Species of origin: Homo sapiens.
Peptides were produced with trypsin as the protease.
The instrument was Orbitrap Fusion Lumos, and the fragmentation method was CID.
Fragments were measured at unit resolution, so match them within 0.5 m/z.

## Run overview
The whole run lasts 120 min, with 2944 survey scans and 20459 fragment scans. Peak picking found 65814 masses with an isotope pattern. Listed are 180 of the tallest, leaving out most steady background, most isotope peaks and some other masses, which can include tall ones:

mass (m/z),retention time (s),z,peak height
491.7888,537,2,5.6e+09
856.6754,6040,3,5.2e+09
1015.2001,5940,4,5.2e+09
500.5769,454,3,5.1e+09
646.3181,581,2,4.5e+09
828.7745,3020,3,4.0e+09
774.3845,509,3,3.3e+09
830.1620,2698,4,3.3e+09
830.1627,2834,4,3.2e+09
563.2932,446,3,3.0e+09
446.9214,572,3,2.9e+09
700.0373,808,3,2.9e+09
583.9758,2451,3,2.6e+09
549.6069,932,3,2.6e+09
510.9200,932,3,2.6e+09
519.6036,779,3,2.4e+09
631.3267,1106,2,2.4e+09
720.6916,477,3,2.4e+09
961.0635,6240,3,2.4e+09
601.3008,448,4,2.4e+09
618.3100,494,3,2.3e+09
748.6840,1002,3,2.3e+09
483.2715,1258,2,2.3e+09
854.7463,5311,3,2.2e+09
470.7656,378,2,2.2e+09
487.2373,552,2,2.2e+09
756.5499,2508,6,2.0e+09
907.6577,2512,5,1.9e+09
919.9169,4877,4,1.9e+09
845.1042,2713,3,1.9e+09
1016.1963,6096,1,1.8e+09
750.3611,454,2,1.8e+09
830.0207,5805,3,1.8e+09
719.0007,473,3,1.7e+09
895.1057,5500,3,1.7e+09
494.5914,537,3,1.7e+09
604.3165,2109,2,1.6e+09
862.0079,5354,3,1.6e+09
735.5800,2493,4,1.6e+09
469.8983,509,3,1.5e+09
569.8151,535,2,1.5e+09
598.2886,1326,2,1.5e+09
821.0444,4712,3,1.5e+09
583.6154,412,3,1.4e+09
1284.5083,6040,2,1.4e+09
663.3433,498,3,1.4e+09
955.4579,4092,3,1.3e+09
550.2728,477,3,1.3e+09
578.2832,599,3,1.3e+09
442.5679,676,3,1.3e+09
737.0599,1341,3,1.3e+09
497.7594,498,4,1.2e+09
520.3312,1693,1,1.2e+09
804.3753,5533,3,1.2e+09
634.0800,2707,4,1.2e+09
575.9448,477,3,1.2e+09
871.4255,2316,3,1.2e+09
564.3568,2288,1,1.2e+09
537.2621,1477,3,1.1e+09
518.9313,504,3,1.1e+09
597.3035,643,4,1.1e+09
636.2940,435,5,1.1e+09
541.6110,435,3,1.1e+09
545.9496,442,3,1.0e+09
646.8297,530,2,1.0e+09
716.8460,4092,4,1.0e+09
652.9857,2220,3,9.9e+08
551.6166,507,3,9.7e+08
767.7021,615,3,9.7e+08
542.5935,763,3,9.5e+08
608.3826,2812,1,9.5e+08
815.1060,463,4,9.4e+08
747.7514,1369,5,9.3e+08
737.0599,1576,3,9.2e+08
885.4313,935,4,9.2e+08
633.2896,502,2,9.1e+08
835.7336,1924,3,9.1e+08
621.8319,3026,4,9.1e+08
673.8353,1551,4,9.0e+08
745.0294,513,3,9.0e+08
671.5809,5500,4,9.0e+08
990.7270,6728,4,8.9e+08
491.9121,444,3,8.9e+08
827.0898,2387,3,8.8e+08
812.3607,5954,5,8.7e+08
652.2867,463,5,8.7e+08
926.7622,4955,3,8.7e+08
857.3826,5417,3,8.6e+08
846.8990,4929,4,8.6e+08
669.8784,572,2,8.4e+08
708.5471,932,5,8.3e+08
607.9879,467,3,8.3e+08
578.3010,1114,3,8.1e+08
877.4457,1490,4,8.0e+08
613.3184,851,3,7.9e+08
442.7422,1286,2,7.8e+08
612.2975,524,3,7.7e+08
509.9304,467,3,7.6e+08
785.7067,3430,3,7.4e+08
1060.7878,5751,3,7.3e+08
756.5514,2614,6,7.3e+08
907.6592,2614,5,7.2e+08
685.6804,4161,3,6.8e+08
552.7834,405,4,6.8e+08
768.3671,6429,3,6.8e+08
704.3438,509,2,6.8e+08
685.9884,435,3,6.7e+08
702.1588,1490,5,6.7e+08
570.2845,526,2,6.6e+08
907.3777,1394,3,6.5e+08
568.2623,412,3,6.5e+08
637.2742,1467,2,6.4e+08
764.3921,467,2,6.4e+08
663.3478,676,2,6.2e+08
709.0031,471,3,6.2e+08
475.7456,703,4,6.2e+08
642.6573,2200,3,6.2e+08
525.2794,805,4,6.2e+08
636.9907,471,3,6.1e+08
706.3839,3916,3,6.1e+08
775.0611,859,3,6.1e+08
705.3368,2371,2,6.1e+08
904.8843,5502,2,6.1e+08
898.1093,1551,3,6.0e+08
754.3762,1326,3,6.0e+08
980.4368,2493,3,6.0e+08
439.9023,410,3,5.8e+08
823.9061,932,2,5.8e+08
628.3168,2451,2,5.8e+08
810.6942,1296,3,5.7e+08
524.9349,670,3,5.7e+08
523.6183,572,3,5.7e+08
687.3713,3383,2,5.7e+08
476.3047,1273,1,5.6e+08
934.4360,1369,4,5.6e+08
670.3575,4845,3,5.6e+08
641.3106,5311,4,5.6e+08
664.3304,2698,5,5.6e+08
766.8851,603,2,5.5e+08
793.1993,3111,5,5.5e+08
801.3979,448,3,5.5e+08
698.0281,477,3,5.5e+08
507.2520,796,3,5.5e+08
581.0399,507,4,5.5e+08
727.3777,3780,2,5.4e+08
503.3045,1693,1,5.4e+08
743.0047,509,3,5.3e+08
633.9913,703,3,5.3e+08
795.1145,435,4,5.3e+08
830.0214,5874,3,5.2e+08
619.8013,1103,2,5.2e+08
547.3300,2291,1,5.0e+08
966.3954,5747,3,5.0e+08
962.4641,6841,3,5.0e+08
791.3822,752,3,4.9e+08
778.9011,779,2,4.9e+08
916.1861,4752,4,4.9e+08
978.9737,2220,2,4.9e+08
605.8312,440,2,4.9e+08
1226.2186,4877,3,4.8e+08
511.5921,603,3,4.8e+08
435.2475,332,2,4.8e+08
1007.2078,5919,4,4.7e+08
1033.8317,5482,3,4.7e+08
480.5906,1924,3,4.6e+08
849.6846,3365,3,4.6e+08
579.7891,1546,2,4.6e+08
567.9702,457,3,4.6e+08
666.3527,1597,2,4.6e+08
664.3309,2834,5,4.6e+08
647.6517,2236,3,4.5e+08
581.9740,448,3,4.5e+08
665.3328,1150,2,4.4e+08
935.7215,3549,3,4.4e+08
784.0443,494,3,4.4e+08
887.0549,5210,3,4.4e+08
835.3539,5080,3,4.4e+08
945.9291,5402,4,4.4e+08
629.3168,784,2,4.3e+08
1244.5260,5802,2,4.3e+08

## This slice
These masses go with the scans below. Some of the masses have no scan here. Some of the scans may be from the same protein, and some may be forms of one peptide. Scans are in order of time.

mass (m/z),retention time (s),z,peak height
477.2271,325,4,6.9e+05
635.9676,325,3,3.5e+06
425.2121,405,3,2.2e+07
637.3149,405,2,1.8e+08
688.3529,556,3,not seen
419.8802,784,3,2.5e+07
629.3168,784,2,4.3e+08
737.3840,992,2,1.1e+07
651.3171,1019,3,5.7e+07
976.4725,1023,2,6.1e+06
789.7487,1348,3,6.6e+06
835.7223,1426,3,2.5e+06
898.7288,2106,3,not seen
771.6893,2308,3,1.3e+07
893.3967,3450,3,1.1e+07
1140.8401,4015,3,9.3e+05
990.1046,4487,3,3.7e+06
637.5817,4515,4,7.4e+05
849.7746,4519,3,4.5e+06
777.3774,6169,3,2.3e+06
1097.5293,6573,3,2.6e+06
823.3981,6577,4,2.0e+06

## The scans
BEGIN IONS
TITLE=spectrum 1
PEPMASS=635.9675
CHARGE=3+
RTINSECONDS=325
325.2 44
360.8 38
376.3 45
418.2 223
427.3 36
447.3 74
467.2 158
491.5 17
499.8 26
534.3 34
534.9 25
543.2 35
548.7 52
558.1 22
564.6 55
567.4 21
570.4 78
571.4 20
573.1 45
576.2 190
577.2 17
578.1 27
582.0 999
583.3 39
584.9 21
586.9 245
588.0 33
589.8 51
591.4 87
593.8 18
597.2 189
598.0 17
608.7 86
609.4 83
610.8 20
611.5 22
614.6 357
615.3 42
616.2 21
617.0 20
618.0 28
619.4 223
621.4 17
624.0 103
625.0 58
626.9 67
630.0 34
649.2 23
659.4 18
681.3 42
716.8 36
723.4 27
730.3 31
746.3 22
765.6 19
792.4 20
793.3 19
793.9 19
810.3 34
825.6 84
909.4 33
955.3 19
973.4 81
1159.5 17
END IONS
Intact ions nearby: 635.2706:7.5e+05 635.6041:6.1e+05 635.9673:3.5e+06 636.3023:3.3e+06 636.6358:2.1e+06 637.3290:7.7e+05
Peak labels:
ion	m/z
y9-H3PO4^2	614.6
b6-H3PO4^2	418.2
y3	576.2
b6^2	467.2
y6	973.4
y2	447.3
b7^2	548.7
y1	376.3
b4-H3PO4^2	325.2
b10-H3PO4^2	681.3
b5-H3PO4^2	360.8
b11-H3PO4^2	716.8
b8-H3PO4^2	543.2
y5	810.3
y4	723.4
b7-H3PO4^2	499.8
y5-H2O	792.4
y3 isotope	577.2
y8	1159.5
Leading candidate: [+229.1629]-HRGS[+79.9663]ADYSM[+15.9949]EAK[+229.1629], 0.99
Protein: Transducin-like enhancer protein 3 (TLE3, Q04726)

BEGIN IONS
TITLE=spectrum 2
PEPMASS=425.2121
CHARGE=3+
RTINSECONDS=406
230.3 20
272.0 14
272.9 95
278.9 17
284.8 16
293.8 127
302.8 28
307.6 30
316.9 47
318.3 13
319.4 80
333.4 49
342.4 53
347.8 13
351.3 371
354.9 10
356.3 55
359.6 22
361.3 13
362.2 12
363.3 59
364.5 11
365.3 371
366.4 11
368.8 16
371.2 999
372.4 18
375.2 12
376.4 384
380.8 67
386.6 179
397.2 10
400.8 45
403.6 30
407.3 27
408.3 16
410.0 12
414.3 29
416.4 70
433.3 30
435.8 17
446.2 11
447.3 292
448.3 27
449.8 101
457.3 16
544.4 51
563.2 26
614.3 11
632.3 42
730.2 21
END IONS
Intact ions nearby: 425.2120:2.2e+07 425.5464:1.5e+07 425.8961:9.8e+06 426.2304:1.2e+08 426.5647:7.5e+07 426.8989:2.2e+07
Peak labels:
ion	m/z
y1	376.4
b5-H3PO4^2	365.3
y2	447.3
y3^2	272.9
b2	416.4
y5-H3PO4^2	380.8
y4^2	356.3
y3	544.4
b4-H3PO4^2	316.9
b6-H3PO4^2	400.8
b4-H3PO4	632.3
y4-H3PO4^2	307.6
b5^2	414.3
y2 isotope	448.3
b3	563.2
Leading candidate: [+229.1629]-EGM[+15.9949]S[+79.9663]PAK[+229.1629], 0.99
Protein: Serine/threonine-protein kinase PRP4 homolog (PRP4K, Q13523)

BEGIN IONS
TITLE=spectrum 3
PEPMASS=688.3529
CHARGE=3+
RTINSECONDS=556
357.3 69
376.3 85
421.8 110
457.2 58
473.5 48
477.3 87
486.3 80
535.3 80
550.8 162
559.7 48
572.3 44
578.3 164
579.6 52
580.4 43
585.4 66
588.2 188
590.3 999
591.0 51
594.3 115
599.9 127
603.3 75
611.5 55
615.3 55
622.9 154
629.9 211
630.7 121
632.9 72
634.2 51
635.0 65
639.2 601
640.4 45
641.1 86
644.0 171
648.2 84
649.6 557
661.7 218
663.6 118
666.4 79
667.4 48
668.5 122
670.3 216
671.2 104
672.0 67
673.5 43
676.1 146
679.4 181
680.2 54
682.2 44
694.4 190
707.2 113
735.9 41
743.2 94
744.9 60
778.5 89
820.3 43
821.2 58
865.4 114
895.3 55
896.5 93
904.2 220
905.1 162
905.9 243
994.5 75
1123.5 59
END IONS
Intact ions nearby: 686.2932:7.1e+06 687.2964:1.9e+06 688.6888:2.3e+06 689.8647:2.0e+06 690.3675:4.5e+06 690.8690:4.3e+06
Peak labels:
ion	m/z
b8-H3PO4^2	629.9
b9-H3PO4^2	694.4
y3	578.3
b6-H3PO4^2	550.8
b6^2	599.9
b7-H3PO4^2	594.3
y6	865.4
y4	707.2
b4-H3PO4^2	421.8
b9^2	743.2
y5	778.5
y2	477.3
y1	376.3
b5-H3PO4^2	486.3
b5^2	535.3
y7	994.5
b3-H3PO4^2	357.3
b10-H3PO4^2	744.9
y8	1123.5
Leading candidate: [+229.1629]-GK[+229.1629]S[+79.9663]EEESAETTK[+229.1629], 0.99
Protein: ATP-dependent RNA helicase DDX18 (DDX18, Q9NVP1)

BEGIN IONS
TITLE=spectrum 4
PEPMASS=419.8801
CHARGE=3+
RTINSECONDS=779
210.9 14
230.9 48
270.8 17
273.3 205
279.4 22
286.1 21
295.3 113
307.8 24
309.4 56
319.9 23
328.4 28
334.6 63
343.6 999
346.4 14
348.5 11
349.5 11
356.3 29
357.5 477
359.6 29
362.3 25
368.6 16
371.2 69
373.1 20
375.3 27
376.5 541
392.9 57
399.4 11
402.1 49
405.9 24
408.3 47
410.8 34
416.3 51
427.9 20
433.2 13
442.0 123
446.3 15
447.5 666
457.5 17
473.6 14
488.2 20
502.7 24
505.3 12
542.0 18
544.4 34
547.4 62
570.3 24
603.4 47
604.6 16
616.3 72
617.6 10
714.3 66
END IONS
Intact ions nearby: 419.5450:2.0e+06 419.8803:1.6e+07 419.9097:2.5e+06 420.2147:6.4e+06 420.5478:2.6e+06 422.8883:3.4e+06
Against scan 2, the neutral mass is about 16.00 Da lighter. The peaks in common include scan 2's b2, y1, y2, y3 and y4^2. Shifted by that mass: that scan's b3 to 547.4.
Peak labels:
ion	m/z
y2	447.5
y1	376.5
b5-H3PO4^2 or b4^2	357.5
b6^2	442.0
b4	714.3
b3	547.4
b6-H3PO4^2	392.9
b2	416.3
y3	544.4
y4^2	356.3
Leading candidate: [+229.1629]-EGMS[+79.9663]PAK[+229.1629], 0.99
Protein: Serine/threonine-protein kinase PRP4 homolog (PRP4K, Q13523)

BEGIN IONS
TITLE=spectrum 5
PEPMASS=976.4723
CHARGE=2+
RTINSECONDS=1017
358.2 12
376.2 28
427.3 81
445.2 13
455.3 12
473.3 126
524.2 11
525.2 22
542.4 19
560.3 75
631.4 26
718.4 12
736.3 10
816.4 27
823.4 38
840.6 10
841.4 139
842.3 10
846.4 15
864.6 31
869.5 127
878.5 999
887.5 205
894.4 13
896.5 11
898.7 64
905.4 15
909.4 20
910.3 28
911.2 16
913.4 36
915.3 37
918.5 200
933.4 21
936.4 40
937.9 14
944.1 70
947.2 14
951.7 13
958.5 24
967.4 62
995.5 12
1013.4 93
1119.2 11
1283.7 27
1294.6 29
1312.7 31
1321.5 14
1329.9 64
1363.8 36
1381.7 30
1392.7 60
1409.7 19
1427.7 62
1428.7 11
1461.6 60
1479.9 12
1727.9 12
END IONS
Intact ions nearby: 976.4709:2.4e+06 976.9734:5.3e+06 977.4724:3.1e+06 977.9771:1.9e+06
Peak labels:
ion	m/z
y6	841.4
y2	473.3
b7-H3PO4	1013.4
b2-H3PO4	427.3
y3	560.3
y11-H3PO4	1329.9
y11	1427.7
p-H2O^2	967.4
b11-H2O	1461.6
b10	1392.7
y6-H2O	823.4
y10-H2O	1312.7
b11-H3PO4	1381.7
b10-H3PO4	1294.6
y1	376.2
b5	816.4
y4	631.4
b2	525.2
y11-H2O	1409.7
b6-H3PO4	846.4
b9	1321.5
b5-H3PO4	718.4
b3-H3PO4	524.2
y11 isotope	1428.7
y6 isotope	842.3
Leading candidate: [+229.1629]-QS[+79.9663]PGHQS[+79.9663]PLASPK[+229.1629], 0.99
Protein: Zinc finger protein 687 (ZNF687, Q8N1G0)

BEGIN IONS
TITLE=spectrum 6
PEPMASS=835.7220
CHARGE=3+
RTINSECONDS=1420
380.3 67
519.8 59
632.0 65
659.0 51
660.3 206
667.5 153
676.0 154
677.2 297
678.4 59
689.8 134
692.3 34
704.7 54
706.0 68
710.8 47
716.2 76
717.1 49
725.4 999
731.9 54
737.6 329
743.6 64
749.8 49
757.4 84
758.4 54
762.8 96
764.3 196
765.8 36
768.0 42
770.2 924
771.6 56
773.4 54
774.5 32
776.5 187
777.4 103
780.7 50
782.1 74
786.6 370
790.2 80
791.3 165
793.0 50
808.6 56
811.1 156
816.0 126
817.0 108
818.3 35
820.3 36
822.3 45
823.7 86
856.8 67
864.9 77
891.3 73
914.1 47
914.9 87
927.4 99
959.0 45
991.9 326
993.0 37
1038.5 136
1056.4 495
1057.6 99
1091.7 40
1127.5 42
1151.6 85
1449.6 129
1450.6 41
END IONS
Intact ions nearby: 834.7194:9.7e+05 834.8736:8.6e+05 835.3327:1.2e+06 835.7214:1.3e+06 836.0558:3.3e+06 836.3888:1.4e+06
Peak labels:
ion	m/z
b11^2	725.4
y10	1056.4
y6	677.2
b4	660.3
y10-H2O	1038.5
b10^2	689.8
b11	1449.6
b7-H3PO4	927.4
y10 isotope	1057.6
b15^2 or b16-H3PO4^2	914.9
b5	757.4
b11-H2O^2	716.2
y6 isotope	678.4
b13-H3PO4^2	773.4
y11	1127.5
b11 isotope	1450.6
b18^2	1091.7
Leading candidate: [+229.1629]-SSQQPST[+79.9663]PQQAPPGQPQQGTF, 0.60 or [+229.1629]-SSQQPS[+79.9663]TPQQAPPGQPQQGTF, 0.25
Same sequence; the site is what is uncertain.
Protein: Zinc finger CCCH domain-containing protein 18 (ZC3H18, Q86VM9)

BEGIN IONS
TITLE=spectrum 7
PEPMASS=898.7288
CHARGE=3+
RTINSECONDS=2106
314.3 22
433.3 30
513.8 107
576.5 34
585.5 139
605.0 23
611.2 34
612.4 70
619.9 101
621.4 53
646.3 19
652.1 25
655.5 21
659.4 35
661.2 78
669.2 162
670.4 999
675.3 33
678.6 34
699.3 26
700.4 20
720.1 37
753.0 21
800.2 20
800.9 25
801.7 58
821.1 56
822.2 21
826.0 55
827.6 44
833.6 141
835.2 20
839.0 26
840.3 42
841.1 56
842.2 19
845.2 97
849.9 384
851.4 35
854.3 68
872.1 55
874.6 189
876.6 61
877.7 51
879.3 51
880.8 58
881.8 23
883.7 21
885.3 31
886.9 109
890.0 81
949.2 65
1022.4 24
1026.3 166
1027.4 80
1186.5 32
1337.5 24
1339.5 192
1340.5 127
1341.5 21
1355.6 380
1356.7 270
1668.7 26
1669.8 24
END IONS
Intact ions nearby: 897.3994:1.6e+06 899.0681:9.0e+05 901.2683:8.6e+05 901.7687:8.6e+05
Peak labels:
ion	m/z
y12^2	670.4
b10	1355.6
b10 isotope	1356.7
y12	1339.5
b14-H2O^2	874.6
y9	1026.3
b8^2	585.5
y12 isotope	1340.5
y9^2	513.8
y16-H3PO4^2	845.2
y9 isotope	1027.4
y12-H3PO4^2	621.4
y13^2	720.1
y6	675.3
b13	1668.7
b10-H2O	1337.5
b13 isotope	1669.8
b7	1022.4
Leading candidate: [+229.1629]-YLAEDSNM[+15.9949]SVPSEPSS[+79.9663]PQSSTR, 0.80
Protein: Serine/threonine-protein kinase PRP4 homolog (PRP4K, Q13523), if the peptide is right

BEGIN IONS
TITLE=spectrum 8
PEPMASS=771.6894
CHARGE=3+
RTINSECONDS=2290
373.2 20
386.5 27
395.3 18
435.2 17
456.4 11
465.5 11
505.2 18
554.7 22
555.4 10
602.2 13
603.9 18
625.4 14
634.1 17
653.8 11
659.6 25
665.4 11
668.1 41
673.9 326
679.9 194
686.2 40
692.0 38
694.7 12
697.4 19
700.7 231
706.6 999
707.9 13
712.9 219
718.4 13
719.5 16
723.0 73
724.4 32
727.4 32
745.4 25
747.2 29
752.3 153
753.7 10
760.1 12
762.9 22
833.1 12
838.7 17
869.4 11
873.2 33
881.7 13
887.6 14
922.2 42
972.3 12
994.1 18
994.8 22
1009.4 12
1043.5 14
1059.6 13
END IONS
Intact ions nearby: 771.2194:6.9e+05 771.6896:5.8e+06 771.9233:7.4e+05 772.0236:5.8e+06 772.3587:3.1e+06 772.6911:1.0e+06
Peak labels:
ion	m/z
y11-H3PO4^2	673.9
b12^3	679.9
y11^2	723.0
b11-H3PO4^2	922.2
b3-H3PO4^2	386.5
b9-H3PO4^2	745.4
b7^2	659.6
y3	373.2
Leading candidate: [+229.1629]-S[+79.9663]K[+229.1629]DAS[+79.9663]PINRWS[+79.9663]PTR, 0.98
Protein: Serine/threonine-protein kinase PRP4 homolog (PRP4K, Q13523)

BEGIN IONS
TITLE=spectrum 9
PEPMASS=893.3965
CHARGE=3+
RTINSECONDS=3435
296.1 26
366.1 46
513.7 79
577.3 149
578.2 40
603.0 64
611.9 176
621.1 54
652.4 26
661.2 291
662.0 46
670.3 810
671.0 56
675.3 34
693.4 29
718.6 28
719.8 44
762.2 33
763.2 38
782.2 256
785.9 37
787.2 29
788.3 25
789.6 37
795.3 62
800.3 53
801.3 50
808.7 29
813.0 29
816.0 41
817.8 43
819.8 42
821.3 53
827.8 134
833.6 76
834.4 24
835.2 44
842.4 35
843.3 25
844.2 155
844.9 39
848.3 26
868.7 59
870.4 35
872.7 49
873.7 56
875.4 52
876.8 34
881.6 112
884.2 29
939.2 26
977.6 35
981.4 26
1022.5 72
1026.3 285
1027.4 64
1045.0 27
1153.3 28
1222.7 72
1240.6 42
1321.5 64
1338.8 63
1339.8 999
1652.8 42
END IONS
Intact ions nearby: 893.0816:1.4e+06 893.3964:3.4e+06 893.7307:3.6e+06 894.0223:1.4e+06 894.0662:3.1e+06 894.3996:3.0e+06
Peak labels:
ion	m/z
b10 or y12	1339.8
y12^2	670.3
y12-H2O^2	661.2
y9	1026.3
b3	577.3
y9^2	513.7
b7	1022.5
y9 isotope	1027.4
b5	821.3
b14^2	875.4
y13^2	719.8
b13	1652.8
b9	1240.6
y14^2	763.2
y7	842.4
y6	675.3
Leading candidate: [+229.1629]-YLAEDSNMSVPSEPSS[+79.9663]PQSSTR, 0.80 or [+229.1629]-YLAEDSNMSVPSEPS[+79.9663]SPQSSTR, 0.05
Same sequence; the site is what is uncertain.
Protein: Serine/threonine-protein kinase PRP4 homolog (PRP4K, Q13523)

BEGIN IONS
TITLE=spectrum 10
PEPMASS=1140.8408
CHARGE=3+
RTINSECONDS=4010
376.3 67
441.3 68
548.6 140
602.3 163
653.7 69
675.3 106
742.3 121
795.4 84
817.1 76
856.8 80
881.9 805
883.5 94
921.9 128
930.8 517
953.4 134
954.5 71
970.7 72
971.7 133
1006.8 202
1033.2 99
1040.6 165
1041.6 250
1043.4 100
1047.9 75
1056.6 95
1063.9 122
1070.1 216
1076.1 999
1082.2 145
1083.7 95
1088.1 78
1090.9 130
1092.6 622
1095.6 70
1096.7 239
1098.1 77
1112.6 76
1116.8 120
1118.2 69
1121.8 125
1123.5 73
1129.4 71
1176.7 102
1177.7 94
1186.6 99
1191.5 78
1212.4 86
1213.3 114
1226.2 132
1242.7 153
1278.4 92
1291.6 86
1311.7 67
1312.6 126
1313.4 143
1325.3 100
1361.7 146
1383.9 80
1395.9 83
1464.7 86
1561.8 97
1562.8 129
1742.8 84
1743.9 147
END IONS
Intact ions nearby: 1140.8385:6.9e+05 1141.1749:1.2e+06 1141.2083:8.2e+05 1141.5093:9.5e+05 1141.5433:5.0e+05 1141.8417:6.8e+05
Peak labels:
ion	m/z
b17-H3PO4^2	1006.8
y9	1040.6
b25-H2O^2	1361.7
b23^2	1313.4
y8	953.4
y20^2	1090.9
b12-H3PO4^2	742.3
b4	675.3
y6	795.4
b14-H3PO4^2	856.8
y8 isotope	954.5
b8-H2O	1095.6
y12	1311.7
y1	376.3
Leading candidate: [+229.1629]-DSQDAS[+79.9663]AEQSDHDDEVASLASASGGFGTK[+229.1629], 0.40 or [+229.1629]-DSQDASAEQS[+79.9663]DHDDEVASLASASGGFGTK[+229.1629], 0.40 or [+229.1629]-DS[+79.9663]QDASAEQSDHDDEVASLASASGGFGTK[+229.1629], 0.05
Same sequence; the site is what is uncertain.
Protein: Enhancer of mRNA-decapping protein 4 (EDC4, Q6P2E9)

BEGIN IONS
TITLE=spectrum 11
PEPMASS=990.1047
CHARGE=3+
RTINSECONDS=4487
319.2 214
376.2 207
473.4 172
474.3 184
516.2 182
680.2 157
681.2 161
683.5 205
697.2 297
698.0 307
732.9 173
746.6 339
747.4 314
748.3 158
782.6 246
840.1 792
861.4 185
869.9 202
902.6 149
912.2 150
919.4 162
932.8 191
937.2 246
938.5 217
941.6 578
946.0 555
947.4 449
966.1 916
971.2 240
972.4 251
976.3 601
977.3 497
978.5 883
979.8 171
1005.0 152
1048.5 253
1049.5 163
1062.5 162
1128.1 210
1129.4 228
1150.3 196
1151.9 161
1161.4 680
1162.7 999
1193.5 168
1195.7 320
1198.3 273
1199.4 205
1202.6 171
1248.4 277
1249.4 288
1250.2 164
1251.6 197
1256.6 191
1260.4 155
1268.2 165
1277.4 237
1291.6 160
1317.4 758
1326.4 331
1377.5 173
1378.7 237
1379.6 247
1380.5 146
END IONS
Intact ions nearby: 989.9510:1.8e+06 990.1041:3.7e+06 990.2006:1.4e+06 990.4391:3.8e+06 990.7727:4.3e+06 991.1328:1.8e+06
Peak labels:
ion	m/z
y8	976.3
b7 or b16^2	947.4
y14-H3PO4^2	747.4
b8	1048.5
b16-H2O^2	938.5
y3	319.2
b8 isotope	1049.5
y6	680.2
b21^2	1260.4
Leading candidate: [+229.1629]-FQGASNLTLSETQN[+0.9840]GDVS[+79.9663]EETMGSR, 0.50 or [+229.1629]-FQGASN[+0.9840]LTLSETQNGDVS[+79.9663]EETMGSR, 0.10
Protein: ATP-dependent RNA helicase DDX18 (DDX18, Q9NVP1), if the peptide is right

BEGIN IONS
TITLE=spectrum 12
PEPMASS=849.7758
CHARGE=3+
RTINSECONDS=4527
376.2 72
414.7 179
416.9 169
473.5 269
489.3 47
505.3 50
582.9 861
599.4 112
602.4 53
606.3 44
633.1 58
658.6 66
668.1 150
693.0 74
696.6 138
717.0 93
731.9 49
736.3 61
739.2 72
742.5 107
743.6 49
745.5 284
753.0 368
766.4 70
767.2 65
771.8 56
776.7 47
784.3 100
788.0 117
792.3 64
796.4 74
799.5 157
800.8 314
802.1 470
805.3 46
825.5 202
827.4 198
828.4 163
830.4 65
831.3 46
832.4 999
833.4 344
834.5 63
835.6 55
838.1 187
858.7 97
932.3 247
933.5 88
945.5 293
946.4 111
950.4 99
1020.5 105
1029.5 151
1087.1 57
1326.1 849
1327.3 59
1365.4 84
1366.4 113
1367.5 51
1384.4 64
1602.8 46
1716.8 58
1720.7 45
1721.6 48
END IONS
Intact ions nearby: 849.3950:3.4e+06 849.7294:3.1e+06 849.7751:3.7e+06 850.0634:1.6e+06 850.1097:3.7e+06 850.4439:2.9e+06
Peak labels:
ion	m/z
y5	832.4
b13^2	802.1
b13-H3PO4^2	753.0
y5 isotope	833.4
y6	945.5
b12^2	745.5
y6^2	473.5
b6-H2O	932.3
y5^2	416.9
y13^2	799.5
b7-H2O	1029.5
b11-H3PO4^2 or b4-H3PO4	668.1
b12-H3PO4^2	696.6
b3	599.4
y6 isotope	946.4
b6	950.4
b14^2	858.7
b11^2	717.0
y1	376.2
b4	766.4
y10^2	658.6
b12-H2O^2	736.3
y2	505.3
b13	1602.8
y3	606.3
Leading candidate: [+229.1629]-QQLS[+79.9663]PSPGQEAGILPETEK[+229.1629], 0.95
Protein: Cytoplasmic polyadenylation element-binding protein 4 (CPEB4, Q17RY0)

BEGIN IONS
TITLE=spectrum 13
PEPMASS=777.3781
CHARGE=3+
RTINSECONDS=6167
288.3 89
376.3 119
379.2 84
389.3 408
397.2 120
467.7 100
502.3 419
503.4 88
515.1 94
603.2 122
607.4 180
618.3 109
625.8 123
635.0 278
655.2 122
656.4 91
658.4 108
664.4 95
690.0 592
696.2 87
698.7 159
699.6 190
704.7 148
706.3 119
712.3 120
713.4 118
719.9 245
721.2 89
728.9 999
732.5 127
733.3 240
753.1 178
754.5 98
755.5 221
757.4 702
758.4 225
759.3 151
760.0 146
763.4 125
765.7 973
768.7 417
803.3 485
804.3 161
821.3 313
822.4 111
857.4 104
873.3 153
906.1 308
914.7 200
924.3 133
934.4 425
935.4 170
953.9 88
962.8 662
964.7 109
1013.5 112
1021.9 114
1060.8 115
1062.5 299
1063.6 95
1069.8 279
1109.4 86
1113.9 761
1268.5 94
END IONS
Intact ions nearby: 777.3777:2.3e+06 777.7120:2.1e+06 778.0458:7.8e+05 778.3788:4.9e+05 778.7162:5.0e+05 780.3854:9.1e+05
Peak labels:
ion	m/z
y7	757.4
b6	934.4
y4	502.3
y3	389.3
b5	821.3
b14-H2O^2	906.1
b7	1062.5
y11^2	635.0
y7 isotope	758.4
y13^2	755.5
b14^2	914.7
b3	607.4
b6 isotope	935.4
y12^2	698.7
y8	924.3
y5	603.2
b1	397.2
y13-H3PO4^2	706.3
b16^2	1021.9
b5 isotope	822.4
b7 isotope	1063.6
y11	1268.5
y2	288.3
y4 isotope	503.4
y7^2	379.2
Leading candidate: [+229.1629]-S[+79.9663]PLTILQDDNS[+79.9663]PGTLTLR, 0.98
Protein: Cell division cycle-associated protein 3 (CDCA3, Q99618)

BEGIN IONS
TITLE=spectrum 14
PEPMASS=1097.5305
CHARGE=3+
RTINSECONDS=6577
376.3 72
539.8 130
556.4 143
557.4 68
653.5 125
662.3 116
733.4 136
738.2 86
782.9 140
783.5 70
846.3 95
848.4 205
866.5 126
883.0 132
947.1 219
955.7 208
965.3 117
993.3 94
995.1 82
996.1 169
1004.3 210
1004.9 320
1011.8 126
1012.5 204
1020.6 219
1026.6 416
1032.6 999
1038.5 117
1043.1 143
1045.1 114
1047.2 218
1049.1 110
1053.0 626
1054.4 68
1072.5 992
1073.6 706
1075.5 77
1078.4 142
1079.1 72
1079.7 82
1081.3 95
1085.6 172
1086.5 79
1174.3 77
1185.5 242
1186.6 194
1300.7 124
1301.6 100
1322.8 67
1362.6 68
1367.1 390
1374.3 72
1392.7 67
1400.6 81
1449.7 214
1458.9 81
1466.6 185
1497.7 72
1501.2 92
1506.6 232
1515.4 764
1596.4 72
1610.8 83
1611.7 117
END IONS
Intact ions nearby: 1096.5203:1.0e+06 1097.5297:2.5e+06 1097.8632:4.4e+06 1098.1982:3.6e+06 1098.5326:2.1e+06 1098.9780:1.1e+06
Peak labels:
ion	m/z
y10	1072.5
b26^2 or y14	1515.4
y10 isotope	1073.6
b17^2	1053.0
b17-H3PO4^2	1004.9
y11	1185.5
b16-H3PO4^2	947.1
b25-H2O^2	1449.7
b5-H2O	848.4
y11 isotope	1186.6
b26-H3PO4^2	1466.6
b16^2	996.1
b7	1078.4
b13-H3PO4^2	782.9
y7	733.4
b15-H3PO4^2	883.0
b7^2	539.8
y12	1300.7
b6	965.3
y15-NH3	1611.7
y6	662.3
y12 isotope	1301.6
y8	846.3
b25^2	1458.9
b20-H3PO4^2	1174.3
b24-H3PO4^2	1374.3
b4^2	376.3
y14-H2O	1497.7
b11-H3PO4	1392.7
Leading candidate: [+229.1629]-TRS[+79.9663]PDVISSAS[+79.9663]TALSQDIPEIASEALSR, 0.25 or [+229.1629]-TRS[+79.9663]PDVISSASTALS[+79.9663]QDIPEIASEALSR, 0.20 or [+229.1629]-TRS[+79.9663]PDVISS[+79.9663]ASTALSQDIPEIASEALSR, 0.15 or [+229.1629]-TRS[+79.9663]PDVISSAST[+79.9663]ALSQDIPEIASEALSR, 0.15
Same sequence; the site is what is uncertain.
Protein: Enhancer of mRNA-decapping protein 4 (EDC4, Q6P2E9), if the peptide is right

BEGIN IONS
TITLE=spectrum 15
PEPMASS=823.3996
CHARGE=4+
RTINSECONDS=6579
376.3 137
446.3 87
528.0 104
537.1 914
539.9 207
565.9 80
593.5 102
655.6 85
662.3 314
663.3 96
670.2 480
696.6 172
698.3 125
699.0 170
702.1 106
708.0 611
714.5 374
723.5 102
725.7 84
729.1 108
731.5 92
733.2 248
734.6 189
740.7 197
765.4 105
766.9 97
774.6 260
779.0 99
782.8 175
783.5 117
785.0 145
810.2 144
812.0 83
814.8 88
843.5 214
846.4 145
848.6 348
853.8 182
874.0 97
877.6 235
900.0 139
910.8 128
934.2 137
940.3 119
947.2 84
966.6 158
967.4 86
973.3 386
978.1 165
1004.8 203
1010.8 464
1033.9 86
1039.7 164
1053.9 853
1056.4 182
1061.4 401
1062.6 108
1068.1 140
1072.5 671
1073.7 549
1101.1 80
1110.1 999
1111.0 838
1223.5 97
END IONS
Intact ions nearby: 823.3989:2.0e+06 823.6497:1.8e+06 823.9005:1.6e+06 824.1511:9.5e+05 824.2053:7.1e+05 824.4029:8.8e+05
Peak labels:
ion	m/z
b18^2	1110.1
b17^2	1053.9
y10	1072.5
b18-H3PO4^2 or b7-NH3	1061.4
y6	662.3
y7	733.2
b7^2	539.9
b13-H3PO4^2	782.8
y8	846.4
b4^2	376.3
b20^2	1223.5
y6 isotope	663.3
y15^2	814.8
y4	446.3
b16-H3PO4^2	947.2
b18-H2O^2	1101.1
Leading candidate: [+229.1629]-TRS[+79.9663]PDVISSAS[+79.9663]TALSQDIPEIASEALSR, 0.20 or [+229.1629]-TRS[+79.9663]PDVIS[+79.9663]SASTALSQDIPEIASEALSR, 0.20 or [+229.1629]-TRS[+79.9663]PDVISS[+79.9663]ASTALSQDIPEIASEALSR, 0.20 or [+229.1629]-TRS[+79.9663]PDVISSAST[+79.9663]ALSQDIPEIASEALSR, 0.05
Same sequence; the site is what is uncertain.
Protein: Enhancer of mRNA-decapping protein 4 (EDC4, Q6P2E9), if the peptide is right

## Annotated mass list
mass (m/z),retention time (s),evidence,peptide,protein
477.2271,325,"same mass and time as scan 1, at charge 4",[+229.1629]-HRGS[+79.9663]ADYSM[+15.9949]EAK[+229.1629],TLE3
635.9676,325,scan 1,[+229.1629]-HRGS[+79.9663]ADYSM[+15.9949]EAK[+229.1629],TLE3
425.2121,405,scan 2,[+229.1629]-EGM[+15.9949]S[+79.9663]PAK[+229.1629],PRP4K
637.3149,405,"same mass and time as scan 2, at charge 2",[+229.1629]-EGM[+15.9949]S[+79.9663]PAK[+229.1629],PRP4K
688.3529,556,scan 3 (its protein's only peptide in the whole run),[+229.1629]-GK[+229.1629]S[+79.9663]EEESAETTK[+229.1629],DDX18 (rests on one peptide)
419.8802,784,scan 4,[+229.1629]-EGMS[+79.9663]PAK[+229.1629],PRP4K
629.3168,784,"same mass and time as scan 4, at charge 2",[+229.1629]-EGMS[+79.9663]PAK[+229.1629],PRP4K
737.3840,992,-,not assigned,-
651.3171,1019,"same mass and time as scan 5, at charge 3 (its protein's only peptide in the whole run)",[+229.1629]-QS[+79.9663]PGHQS[+79.9663]PLASPK[+229.1629],ZNF687 (rests on one peptide)
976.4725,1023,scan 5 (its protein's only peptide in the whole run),[+229.1629]-QS[+79.9663]PGHQS[+79.9663]PLASPK[+229.1629],ZNF687 (rests on one peptide)
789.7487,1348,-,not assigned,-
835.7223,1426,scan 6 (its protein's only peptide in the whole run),[+229.1629]-SSQQPST[+79.9663]PQQAPPGQPQQGTF (site uncertain),ZC3H18 (rests on one peptide)
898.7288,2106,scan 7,[+229.1629]-YLAEDSNM[+15.9949]SVPSEPSS[+79.9663]PQSSTR (uncertain),"PRP4K, if the peptide is right"
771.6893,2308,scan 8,[+229.1629]-S[+79.9663]K[+229.1629]DAS[+79.9663]PINRWS[+79.9663]PTR,PRP4K
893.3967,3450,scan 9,[+229.1629]-YLAEDSNMSVPSEPSS[+79.9663]PQSSTR (site uncertain),PRP4K
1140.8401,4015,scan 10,[+229.1629]-DSQDAS[+79.9663]AEQSDHDDEVASLASASGGFGTK[+229.1629] (site uncertain),EDC4
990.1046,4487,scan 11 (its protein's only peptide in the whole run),[+229.1629]-FQGASNLTLSETQN[+0.9840]GDVS[+79.9663]EETMGSR (uncertain),"DDX18, if the peptide is right (rests on one peptide)"
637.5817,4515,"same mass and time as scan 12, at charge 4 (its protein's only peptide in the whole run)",[+229.1629]-QQLS[+79.9663]PSPGQEAGILPETEK[+229.1629],CPEB4 (rests on one peptide)
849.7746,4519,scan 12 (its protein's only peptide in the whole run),[+229.1629]-QQLS[+79.9663]PSPGQEAGILPETEK[+229.1629],CPEB4 (rests on one peptide)
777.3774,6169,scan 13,[+229.1629]-S[+79.9663]PLTILQDDNS[+79.9663]PGTLTLR,CDCA3
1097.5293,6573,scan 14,[+229.1629]-TRS[+79.9663]PDVISSAS[+79.9663]TALSQDIPEIASEALSR (only a guess),"EDC4, if the peptide is right"
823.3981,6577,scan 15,[+229.1629]-TRS[+79.9663]PDVISSAS[+79.9663]TALSQDIPEIASEALSR (only a guess),"EDC4, if the peptide is right"

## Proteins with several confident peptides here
- Scans 2, 4, 8 and 9: 3 peptides of Serine/threonine-protein kinase PRP4 homolog (PRP4K, Q13523). These scans cover residues 90-96, 427-440 and 554-575 of its 1007 residues. Scan 7 may belong here too.